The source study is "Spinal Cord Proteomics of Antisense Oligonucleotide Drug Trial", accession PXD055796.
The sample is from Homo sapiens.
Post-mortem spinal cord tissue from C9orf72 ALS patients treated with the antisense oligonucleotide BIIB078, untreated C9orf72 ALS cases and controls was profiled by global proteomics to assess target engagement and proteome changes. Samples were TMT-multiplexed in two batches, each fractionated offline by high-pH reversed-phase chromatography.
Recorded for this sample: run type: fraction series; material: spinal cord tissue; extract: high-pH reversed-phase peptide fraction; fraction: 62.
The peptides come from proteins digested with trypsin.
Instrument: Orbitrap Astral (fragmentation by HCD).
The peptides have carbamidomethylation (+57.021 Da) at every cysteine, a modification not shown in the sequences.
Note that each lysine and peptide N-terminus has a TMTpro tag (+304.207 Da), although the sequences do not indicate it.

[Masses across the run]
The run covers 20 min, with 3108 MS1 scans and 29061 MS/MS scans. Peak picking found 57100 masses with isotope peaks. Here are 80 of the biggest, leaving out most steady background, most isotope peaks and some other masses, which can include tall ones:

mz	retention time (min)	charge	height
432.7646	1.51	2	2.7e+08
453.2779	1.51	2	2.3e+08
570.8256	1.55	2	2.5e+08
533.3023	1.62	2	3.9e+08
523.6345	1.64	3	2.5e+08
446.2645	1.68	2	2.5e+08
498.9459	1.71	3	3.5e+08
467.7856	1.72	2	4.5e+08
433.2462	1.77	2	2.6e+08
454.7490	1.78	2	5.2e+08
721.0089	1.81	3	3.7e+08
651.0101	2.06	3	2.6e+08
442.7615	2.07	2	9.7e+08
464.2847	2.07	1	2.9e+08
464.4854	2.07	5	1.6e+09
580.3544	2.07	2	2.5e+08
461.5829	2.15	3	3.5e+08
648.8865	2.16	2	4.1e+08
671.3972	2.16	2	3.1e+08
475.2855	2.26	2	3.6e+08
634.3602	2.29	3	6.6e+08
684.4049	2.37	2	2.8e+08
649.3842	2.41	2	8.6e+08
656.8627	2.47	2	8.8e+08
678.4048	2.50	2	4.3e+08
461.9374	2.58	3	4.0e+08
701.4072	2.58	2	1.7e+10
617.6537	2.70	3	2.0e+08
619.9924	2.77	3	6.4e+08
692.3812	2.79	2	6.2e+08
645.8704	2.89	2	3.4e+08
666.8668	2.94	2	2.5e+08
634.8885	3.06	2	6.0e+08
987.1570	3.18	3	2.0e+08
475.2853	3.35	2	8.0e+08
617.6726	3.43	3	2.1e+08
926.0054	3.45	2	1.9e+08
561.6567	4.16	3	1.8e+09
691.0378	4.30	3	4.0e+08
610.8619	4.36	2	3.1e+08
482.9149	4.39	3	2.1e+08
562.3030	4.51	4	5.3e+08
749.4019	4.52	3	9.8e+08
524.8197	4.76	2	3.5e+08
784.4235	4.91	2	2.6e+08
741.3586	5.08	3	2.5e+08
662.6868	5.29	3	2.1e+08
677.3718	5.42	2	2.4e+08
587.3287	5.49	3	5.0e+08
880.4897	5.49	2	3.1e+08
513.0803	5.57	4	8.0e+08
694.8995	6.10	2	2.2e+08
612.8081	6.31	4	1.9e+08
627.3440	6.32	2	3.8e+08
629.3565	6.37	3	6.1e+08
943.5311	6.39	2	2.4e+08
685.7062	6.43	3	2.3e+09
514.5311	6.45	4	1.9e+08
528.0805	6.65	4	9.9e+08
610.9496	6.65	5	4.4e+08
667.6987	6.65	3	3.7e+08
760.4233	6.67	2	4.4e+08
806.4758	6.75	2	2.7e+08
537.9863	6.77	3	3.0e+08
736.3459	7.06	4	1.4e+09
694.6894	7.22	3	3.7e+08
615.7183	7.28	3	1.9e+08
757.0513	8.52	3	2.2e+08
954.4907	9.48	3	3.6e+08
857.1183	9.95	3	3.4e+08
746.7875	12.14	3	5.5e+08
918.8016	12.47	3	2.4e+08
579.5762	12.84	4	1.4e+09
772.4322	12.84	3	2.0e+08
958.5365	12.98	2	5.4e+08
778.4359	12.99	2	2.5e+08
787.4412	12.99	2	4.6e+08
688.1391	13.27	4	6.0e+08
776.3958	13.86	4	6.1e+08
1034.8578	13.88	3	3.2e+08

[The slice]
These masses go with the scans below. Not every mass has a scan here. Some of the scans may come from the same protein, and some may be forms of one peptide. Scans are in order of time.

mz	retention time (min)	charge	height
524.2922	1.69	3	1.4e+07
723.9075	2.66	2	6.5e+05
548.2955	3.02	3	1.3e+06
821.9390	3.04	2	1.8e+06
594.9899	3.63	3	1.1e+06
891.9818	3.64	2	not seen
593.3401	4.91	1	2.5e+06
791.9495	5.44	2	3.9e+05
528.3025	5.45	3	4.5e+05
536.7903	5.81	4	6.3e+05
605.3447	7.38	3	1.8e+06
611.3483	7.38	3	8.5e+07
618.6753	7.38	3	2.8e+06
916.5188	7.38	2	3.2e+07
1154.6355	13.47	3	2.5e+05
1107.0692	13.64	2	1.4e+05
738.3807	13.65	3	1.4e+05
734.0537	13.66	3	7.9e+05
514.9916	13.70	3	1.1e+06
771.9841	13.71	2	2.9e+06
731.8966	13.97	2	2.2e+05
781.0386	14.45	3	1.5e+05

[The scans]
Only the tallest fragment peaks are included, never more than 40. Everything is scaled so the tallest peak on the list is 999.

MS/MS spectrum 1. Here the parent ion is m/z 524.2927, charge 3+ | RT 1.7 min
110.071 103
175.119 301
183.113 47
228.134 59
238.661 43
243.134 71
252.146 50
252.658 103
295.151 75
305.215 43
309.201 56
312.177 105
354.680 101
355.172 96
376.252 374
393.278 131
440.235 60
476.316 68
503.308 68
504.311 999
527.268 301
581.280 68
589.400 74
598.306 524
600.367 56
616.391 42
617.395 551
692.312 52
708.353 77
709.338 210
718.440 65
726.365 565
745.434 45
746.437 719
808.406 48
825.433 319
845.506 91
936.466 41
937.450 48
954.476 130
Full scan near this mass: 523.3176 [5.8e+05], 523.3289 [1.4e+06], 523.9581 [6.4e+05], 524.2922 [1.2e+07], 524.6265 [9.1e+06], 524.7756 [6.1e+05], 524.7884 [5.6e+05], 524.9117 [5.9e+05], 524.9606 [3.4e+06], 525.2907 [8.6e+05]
Labelled peaks: 110.071 -> immonium H, 175.119 -> y1, 228.134 -> internal VQ, 243.134 -> internal LE, 295.151 -> y2-NH3, 305.215 -> cleaved tag, 312.177 -> y2, 354.680 -> y6-H2O++, 355.172 -> y6-NH3++, 376.252 -> b1, 440.235 -> y3, 476.316 -> a2, 504.311 -> b2, 527.268 -> y4, 581.280 -> y5-NH3, 589.400 -> a3, 598.306 -> y5, 600.367 -> b3-NH3, 617.395 -> b3, 708.353 -> y6-H2O, 709.338 -> y6-NH3, 718.440 -> a4, 726.365 -> y6, 746.437 -> b4, 808.406 -> y7-NH3, 825.433 -> y7, 845.506 -> b5, 936.466 -> y8-H2O, 937.450 -> y8-NH3, 954.476 -> y8
Possible identities:
  AQLEVQASQHR, probability 0.99
Source protein: CAP-Gly domain-containing linker protein 2 (CLIP2, Q9UDT6)

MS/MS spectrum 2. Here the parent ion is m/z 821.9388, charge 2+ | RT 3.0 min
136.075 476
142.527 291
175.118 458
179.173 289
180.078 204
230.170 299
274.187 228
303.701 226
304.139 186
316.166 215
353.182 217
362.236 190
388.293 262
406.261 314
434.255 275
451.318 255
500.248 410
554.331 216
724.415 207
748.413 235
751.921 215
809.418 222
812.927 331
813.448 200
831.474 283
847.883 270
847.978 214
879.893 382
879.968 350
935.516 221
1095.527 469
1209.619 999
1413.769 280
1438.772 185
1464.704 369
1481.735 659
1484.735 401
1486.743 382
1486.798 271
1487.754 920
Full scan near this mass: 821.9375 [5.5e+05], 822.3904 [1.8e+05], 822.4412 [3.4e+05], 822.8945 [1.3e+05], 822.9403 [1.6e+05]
Labelled peaks: 136.075 -> immonium Y, 175.118 -> y1, 274.187 -> y2, 406.261 -> a1, 434.255 -> b1, 748.413 -> b4, 812.927 -> precursor-H2O++, 1209.619 -> y11
Possible identities:
  ELSNTAAYQSVR, probability 0.90
Source protein: Sialate O-acetylesterase (SIAE, Q9HAT2)

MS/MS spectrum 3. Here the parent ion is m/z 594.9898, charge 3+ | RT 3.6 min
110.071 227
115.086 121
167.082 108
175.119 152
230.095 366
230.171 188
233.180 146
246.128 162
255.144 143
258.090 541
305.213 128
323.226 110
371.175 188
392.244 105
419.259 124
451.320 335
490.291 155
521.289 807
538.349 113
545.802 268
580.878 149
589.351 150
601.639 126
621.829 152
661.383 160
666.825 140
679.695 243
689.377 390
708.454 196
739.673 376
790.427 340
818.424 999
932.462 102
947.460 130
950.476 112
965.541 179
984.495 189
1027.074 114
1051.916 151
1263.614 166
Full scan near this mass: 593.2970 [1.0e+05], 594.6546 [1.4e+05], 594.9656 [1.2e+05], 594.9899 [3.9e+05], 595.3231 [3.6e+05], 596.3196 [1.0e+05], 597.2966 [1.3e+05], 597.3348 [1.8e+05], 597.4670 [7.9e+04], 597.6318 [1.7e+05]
Labelled peaks: 305.213 -> cleaved tag, 371.175 -> internal PCI, 392.244 -> b1, 451.320 -> y1, 521.289 -> b2, 538.349 -> y2, 661.383 -> a4, 689.377 -> b4, 708.454 -> y4, 790.427 -> a5, 818.424 -> b5, 965.541 -> y6
Possible identities:
  SEPAEPCIGSK, probability 0.99
Source protein: Nuclear receptor-binding factor 2 (NRBF2, Q96F24)

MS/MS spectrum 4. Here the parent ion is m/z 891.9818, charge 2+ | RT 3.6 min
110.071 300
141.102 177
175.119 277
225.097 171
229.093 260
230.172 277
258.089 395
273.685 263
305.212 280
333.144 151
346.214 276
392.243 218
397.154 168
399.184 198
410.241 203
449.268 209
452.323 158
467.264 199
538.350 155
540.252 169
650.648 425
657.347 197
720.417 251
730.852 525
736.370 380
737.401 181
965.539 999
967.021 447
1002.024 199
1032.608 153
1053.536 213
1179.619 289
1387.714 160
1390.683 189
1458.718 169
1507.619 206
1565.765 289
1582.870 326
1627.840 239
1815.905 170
Same neutral mass as scan 3, in a different charge state and at about the same time. Shared peaks include scan 3's b1, y2 and y6.
Labelled peaks: 305.212 -> cleaved tag, 392.243 -> b1, 538.350 -> y2, 965.539 -> y6
Possible identities:
  SEPAEPCIGSK, probability 0.65
  SYGRPRTSNRER, probability 0.05
Source protein: Nuclear receptor-binding factor 2 (NRBF2, Q96F24), if the peptide is right

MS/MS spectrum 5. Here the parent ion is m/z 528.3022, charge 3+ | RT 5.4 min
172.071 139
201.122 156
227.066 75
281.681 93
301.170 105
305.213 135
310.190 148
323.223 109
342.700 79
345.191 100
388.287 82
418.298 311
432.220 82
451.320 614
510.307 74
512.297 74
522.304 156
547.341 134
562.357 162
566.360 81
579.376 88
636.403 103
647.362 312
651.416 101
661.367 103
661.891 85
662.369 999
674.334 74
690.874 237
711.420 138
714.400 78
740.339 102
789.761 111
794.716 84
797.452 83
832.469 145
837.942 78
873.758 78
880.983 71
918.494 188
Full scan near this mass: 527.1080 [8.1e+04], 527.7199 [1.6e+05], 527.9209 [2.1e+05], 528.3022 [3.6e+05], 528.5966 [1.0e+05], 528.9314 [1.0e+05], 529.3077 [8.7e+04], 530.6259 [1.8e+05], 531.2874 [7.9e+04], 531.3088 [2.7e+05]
Labelled peaks: 281.681 -> y2-NH3++, 305.213 -> cleaved tag, 310.190 -> y3-NH3++, 418.298 -> b1, 451.320 -> y1, 522.304 -> precursor-H2O+++, 547.341 -> b2, 562.357 -> y2-NH3, 579.376 -> y2, 636.403 -> y3, 662.369 -> b3, 832.469 -> b5
Possible identities:
  LEDLGDGQK, probability 0.99
Source protein: Plastin-3 (PLS3, P13797)

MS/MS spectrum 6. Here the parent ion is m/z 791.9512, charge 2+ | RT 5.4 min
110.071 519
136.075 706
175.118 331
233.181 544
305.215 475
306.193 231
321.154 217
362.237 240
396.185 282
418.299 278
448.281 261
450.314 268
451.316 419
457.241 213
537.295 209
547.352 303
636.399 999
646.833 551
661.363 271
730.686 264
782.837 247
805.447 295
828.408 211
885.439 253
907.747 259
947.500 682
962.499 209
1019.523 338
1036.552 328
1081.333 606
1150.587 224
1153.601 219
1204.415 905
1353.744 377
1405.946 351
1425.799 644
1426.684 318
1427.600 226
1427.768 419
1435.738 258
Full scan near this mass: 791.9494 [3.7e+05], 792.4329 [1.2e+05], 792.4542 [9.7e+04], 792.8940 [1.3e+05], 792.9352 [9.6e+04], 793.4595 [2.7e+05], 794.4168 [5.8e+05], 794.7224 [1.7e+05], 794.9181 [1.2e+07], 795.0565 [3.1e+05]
Same neutral mass as scan 5, at another charge and at about the same time. The peaks in common include that scan's b1, b2, y1 and y3.
Labelled peaks: 305.215 -> cleaved tag, 418.299 -> b1, 451.316 -> y1, 547.352 -> b2, 636.399 -> y3, 947.500 -> b6, 1019.523 -> y7-NH3, 1036.552 -> y7
Possible identities:
  LEDLGDGQK, probability 0.95
Source protein: Plastin-3 (PLS3, P13797)

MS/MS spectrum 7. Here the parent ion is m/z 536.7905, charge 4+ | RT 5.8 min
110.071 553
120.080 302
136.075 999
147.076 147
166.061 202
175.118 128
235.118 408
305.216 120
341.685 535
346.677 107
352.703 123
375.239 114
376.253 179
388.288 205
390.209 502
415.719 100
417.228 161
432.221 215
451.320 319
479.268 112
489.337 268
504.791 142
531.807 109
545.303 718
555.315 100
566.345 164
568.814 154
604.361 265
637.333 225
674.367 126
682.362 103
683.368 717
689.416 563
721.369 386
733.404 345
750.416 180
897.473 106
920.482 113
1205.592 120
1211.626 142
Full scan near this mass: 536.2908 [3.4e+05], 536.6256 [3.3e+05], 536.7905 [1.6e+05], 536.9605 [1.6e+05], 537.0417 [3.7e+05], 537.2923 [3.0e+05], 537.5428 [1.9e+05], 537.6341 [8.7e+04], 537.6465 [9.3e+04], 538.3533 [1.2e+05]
Labelled peaks: 110.071 -> immonium H, 120.080 -> immonium F, 175.118 -> y1, 305.216 -> cleaved tag, 341.685 -> y5++, 390.209 -> y6++, 432.221 -> y3, 504.791 -> b6++, 545.303 -> y4, 674.367 -> b9-H2O++, 682.362 -> y5, 683.368 -> b9++
Possible identities:
  RGETIFEIDPHLQER, probability 0.90
Source protein: Suppressor of fused homolog (SUFU, Q9UMX1)

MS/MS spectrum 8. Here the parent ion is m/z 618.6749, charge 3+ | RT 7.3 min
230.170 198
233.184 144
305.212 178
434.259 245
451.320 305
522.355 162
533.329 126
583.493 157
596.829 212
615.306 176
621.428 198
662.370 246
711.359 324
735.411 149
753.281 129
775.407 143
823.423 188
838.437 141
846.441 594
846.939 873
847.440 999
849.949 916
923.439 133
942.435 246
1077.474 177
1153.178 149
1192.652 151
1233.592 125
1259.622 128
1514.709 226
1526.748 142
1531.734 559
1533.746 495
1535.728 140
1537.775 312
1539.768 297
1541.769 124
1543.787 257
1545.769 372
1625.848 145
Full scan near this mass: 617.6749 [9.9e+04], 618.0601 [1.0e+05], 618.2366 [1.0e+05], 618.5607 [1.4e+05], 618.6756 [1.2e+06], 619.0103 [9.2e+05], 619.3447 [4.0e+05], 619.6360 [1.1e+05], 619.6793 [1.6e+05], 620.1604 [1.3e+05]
Labelled peaks: 305.212 -> cleaved tag, 434.259 -> b1, 451.320 -> y1, 522.355 -> y2, 533.329 -> b2, 596.829 -> y8++, 621.428 -> y3, 662.370 -> b3, 1192.652 -> y8, 1233.592 -> b8
Possible identities:
  EVEIAYSDVAK, carrying a sodium ion in place of a proton (+21.982 Da) at an undetermined site, probability 0.90
Source protein: Chloride intracellular channel protein 4 (CLIC4, Q9Y696)

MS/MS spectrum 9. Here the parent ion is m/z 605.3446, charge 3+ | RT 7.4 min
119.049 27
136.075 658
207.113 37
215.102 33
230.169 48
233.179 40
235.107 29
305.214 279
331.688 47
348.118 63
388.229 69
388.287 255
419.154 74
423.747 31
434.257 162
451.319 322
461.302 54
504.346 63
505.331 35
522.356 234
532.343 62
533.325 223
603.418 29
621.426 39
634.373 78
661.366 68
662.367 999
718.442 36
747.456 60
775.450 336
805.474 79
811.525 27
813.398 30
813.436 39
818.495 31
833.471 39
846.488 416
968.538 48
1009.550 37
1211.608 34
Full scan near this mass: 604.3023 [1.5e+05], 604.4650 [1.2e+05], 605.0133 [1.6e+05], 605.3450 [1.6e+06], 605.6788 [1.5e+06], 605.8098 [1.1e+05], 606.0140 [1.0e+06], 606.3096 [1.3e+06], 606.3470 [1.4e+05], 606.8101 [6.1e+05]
Against scan 8, this peptide measures about 39.99 Da lighter. Recurring here: that scan's b1, b2, b3, y1, y2 and y3.
Labelled peaks: 136.075 -> immonium Y, 207.113 -> internal AY-CO, 235.107 -> internal AY, 305.214 -> cleaved tag, 348.118 -> internal YSD(-18.01), 419.154 -> internal AYSD(-18.01), 434.257 -> b1, 451.319 -> y1, 504.346 -> y2-H2O, 505.331 -> a2, 522.356 -> y2, 533.325 -> b2, 603.418 -> y3-H2O, 621.426 -> y3, 634.373 -> a3, 662.367 -> b3, 718.442 -> y4, 747.456 -> a4, 775.450 -> b4, 805.474 -> y5, 818.495 -> a5, 846.488 -> b5, 968.538 -> y6, 1009.550 -> b6
Possible identities:
  EVEIAYSD(-18.01)VAK, probability 0.65
  EVEIAYS(-18.01)DVAK, probability 0.20
Source protein: Chloride intracellular channel protein 4 (CLIC4, Q9Y696)

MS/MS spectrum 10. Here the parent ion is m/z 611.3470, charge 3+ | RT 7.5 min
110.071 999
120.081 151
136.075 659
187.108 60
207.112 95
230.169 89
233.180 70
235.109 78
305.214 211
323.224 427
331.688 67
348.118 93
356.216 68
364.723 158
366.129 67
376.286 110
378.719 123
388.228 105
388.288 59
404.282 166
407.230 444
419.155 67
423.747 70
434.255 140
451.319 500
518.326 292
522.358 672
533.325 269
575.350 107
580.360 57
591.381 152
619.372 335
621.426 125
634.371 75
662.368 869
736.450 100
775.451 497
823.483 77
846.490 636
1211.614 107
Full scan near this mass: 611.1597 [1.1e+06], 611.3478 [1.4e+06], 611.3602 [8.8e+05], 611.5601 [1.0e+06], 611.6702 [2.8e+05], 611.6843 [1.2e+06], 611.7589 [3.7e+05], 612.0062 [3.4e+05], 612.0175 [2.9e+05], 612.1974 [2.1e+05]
Against scan 8, this peptide measures about 21.98 Da lighter. Recurring here: scan 8's b1, b2, b3, y1, y2 and y3. Shifted by that mass: scan 8's b8 to 1211.614.
Labelled peaks: 136.075 -> immonium Y, 207.112 -> internal AY-CO, 235.109 -> internal AY, 305.214 -> cleaved tag, 348.118 -> internal YSD-H2O, 366.129 -> internal YSD, 434.255 -> b1, 451.319 -> y1, 522.358 -> y2, 533.325 -> b2, 621.426 -> y3, 634.371 -> a3, 662.368 -> b3, 736.450 -> y4, 775.451 -> b4, 823.483 -> y5, 846.490 -> b5, 1211.614 -> b8
Possible identities:
  EVEIAYSDVAK, probability 0.99
Source protein: Chloride intracellular channel protein 4 (CLIC4, Q9Y696)

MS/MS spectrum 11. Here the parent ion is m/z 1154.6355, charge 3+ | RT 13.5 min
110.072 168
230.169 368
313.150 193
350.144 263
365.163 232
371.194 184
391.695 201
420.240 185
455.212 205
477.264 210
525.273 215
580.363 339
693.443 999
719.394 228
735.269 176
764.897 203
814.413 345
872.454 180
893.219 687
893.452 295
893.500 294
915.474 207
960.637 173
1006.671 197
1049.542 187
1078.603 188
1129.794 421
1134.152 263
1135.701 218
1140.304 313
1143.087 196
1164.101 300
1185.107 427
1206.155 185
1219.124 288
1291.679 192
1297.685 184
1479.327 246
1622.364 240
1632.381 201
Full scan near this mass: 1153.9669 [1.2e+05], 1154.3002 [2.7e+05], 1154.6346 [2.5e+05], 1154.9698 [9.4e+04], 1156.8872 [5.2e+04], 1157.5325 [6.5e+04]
Labelled peaks: 110.072 -> immonium H, 371.194 -> internal QLE, 477.264 -> b2, 580.363 -> y2, 693.443 -> y3, 719.394 -> b4, 814.413 -> b12++, 1049.542 -> b7, 1135.701 -> y7, 1206.155 -> y18++, 1219.124 -> b19-NH3++
Possible identities:
  GDLETQTQLEHARIGELEQ(+0.98)SLLLEK at M+2, probability 0.45
  GDLETQTQ(+0.98)LEHARIGELEQSLLLEK at M+2, probability 0.20
Source protein: CAP-Gly domain-containing linker protein 2 (CLIP2, Q9UDT6), if the peptide is right

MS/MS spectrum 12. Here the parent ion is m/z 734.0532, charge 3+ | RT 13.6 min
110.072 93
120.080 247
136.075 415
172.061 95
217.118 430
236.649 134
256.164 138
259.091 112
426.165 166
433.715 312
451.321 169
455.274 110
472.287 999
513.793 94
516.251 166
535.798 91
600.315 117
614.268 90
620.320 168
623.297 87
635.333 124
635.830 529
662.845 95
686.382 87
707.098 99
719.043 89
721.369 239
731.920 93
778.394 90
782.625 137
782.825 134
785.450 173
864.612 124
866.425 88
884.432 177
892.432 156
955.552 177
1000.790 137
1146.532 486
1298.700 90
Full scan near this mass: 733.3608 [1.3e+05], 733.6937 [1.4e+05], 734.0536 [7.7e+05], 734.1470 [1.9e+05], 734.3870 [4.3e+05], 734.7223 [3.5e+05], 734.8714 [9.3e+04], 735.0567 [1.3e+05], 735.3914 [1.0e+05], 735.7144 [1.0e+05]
Labelled peaks: 120.080 -> immonium F, 136.075 -> immonium Y, 236.649 -> y4++, 426.165 -> internal YFD, 472.287 -> y4, 620.320 -> b3, 686.382 -> y6, 721.369 -> b4, 785.450 -> y7, 866.425 -> b5-H2O, 884.432 -> b5, 955.552 -> y9, 1146.532 -> b7, 1298.700 -> y12-H2O
Possible identities:
  EGETYFDVVAVVDPVTR, probability 0.99
Source protein: UDP-glucose:glycoprotein glucosyltransferase 1 (UGGT1, Q9NYU2)

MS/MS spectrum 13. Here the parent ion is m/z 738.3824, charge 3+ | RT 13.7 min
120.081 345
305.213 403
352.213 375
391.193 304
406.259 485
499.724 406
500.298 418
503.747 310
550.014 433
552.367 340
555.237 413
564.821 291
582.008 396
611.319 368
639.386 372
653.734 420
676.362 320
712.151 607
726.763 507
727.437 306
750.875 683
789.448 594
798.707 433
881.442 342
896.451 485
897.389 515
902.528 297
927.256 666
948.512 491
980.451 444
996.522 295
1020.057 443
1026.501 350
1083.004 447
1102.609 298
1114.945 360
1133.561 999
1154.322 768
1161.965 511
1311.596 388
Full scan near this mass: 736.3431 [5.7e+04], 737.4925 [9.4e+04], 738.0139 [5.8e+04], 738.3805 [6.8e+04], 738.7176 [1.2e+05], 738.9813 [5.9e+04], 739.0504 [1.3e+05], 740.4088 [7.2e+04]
Labelled peaks: 305.213 -> cleaved tag, 391.193 -> y3, 406.259 -> b1, 676.362 -> y6, 789.448 -> y7, 897.389 -> b5, 902.528 -> y8, 1102.609 -> y10, 1311.596 -> b9
Possible identities:
  TCESDTLEALLLTASER, probability 0.90
Source protein: UDP-glucose:glycoprotein glucosyltransferase 1 (UGGT1, Q9NYU2)

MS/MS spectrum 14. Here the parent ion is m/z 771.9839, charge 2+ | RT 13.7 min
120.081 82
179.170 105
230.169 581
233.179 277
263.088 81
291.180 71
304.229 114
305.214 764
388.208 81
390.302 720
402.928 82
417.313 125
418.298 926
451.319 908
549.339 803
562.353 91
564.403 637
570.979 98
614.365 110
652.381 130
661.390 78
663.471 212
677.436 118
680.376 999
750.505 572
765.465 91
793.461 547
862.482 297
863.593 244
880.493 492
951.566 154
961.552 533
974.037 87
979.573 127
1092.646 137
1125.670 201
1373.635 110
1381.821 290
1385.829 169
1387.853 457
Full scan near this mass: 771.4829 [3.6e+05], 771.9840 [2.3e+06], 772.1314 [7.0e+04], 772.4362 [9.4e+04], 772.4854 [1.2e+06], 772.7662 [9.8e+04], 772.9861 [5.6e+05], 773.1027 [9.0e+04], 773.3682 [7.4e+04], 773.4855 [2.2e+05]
Labelled peaks: 263.088 -> internal MM, 305.214 -> cleaved tag, 390.302 -> a1, 418.298 -> b1, 451.319 -> y1, 549.339 -> b2, 564.403 -> y2, 652.381 -> a3, 663.471 -> y3, 680.376 -> b3, 750.505 -> y4, 765.465 -> a4, 793.461 -> b4, 862.482 -> b5-H2O, 863.593 -> y5, 880.493 -> b5, 961.552 -> b6-H2O, 1092.646 -> b7, 1125.670 -> y7
Possible identities:
  IMMLSVLK, probability 0.99
Source protein: UDP-glucose:glycoprotein glucosyltransferase 1 (UGGT1, Q9NYU2)

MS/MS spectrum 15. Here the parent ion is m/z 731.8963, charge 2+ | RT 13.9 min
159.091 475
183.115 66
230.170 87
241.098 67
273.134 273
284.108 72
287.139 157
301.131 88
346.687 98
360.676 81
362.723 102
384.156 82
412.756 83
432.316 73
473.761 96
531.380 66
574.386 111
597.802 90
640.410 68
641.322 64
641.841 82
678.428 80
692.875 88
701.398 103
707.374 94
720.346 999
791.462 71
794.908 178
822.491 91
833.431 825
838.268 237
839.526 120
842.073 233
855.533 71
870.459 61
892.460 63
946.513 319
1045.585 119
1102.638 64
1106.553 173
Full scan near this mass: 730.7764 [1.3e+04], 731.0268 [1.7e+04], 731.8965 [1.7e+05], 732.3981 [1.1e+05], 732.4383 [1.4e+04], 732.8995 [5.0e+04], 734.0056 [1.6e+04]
Labelled peaks: 159.091 -> immonium W, 273.134 -> internal NW-CO, 301.131 -> internal NW, 720.346 -> b4, 833.431 -> b5, 946.513 -> b6, 1045.585 -> b7
Possible identities:
  ANDDIIVNWV, probability 0.60
Source protein: Plastin-3 (PLS3, P13797), if the peptide is right

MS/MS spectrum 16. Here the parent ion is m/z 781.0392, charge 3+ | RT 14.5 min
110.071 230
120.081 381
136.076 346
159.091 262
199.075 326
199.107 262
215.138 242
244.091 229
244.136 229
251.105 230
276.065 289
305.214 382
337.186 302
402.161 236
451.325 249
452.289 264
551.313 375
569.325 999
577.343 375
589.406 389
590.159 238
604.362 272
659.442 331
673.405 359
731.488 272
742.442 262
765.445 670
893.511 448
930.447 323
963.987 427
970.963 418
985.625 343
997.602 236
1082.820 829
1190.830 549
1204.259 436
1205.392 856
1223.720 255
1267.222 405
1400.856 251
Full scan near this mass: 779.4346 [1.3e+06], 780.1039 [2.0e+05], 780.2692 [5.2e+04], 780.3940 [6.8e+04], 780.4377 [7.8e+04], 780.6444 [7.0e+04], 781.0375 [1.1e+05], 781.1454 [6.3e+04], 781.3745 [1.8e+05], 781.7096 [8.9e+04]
Labelled peaks: 120.081 -> immonium F, 136.076 -> immonium Y, 251.105 -> y2, 305.214 -> cleaved tag, 551.313 -> b2-H2O, 569.325 -> b2, 765.445 -> b4, 893.511 -> b5
Possible identities:
  TYPVQEYFLEDCIQMT, probability 0.75
Source protein: ATP-dependent RNA helicase A (DHX9, Q08211), if the peptide is right

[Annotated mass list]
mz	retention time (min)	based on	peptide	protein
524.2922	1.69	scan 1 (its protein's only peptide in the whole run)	AQLEVQASQHR	CLIP2 (rests on one peptide)
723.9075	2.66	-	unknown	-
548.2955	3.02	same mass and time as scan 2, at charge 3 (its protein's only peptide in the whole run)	ELSNTAAYQSVR	SIAE (rests on one peptide)
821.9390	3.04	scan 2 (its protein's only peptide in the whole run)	ELSNTAAYQSVR	SIAE (rests on one peptide)
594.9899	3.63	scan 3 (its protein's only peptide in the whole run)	SEPAEPCIGSK	NRBF2 (rests on one peptide)
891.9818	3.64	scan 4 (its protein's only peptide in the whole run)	SEPAEPCIGSK (uncertain)	NRBF2, if the peptide is right (rests on one peptide)
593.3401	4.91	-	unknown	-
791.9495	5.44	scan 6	LEDLGDGQK	PLS3
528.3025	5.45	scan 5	LEDLGDGQK	PLS3
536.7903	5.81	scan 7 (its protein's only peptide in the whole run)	RGETIFEIDPHLQER	SUFU (rests on one peptide)
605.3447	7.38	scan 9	EVEIAYSD(-18.01)VAK (site uncertain)	CLIC4
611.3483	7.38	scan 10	EVEIAYSDVAK	CLIC4
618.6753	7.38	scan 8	EVEIAYSDVAK plus a sodium ion in place of a proton (+21.982 Da), site not determined	CLIC4
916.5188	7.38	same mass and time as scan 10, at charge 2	EVEIAYSDVAK	CLIC4
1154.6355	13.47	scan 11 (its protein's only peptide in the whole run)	GDLETQTQLEHARIGELEQ(+0.98)SLLLEK at M+2 (only a guess)	CLIP2, if the peptide is right (rests on one peptide)
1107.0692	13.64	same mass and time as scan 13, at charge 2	TCESDTLEALLLTASER	UGGT1
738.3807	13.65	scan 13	TCESDTLEALLLTASER	UGGT1
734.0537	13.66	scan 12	EGETYFDVVAVVDPVTR	UGGT1
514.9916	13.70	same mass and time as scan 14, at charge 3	IMMLSVLK	UGGT1
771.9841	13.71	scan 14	IMMLSVLK	UGGT1
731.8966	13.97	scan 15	ANDDIIVNWV (uncertain)	PLS3, if the peptide is right
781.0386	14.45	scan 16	TYPVQEYFLEDCIQMT (uncertain)	DHX9, if the peptide is right

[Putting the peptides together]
- Scans 12, 13 and 14: 3 peptides of UDP-glucose:glycoprotein glucosyltransferase 1 (UGGT1, Q9NYU2). These scans cover residues 158-174, 982-998 and 1273-1280 of its 1555 residues.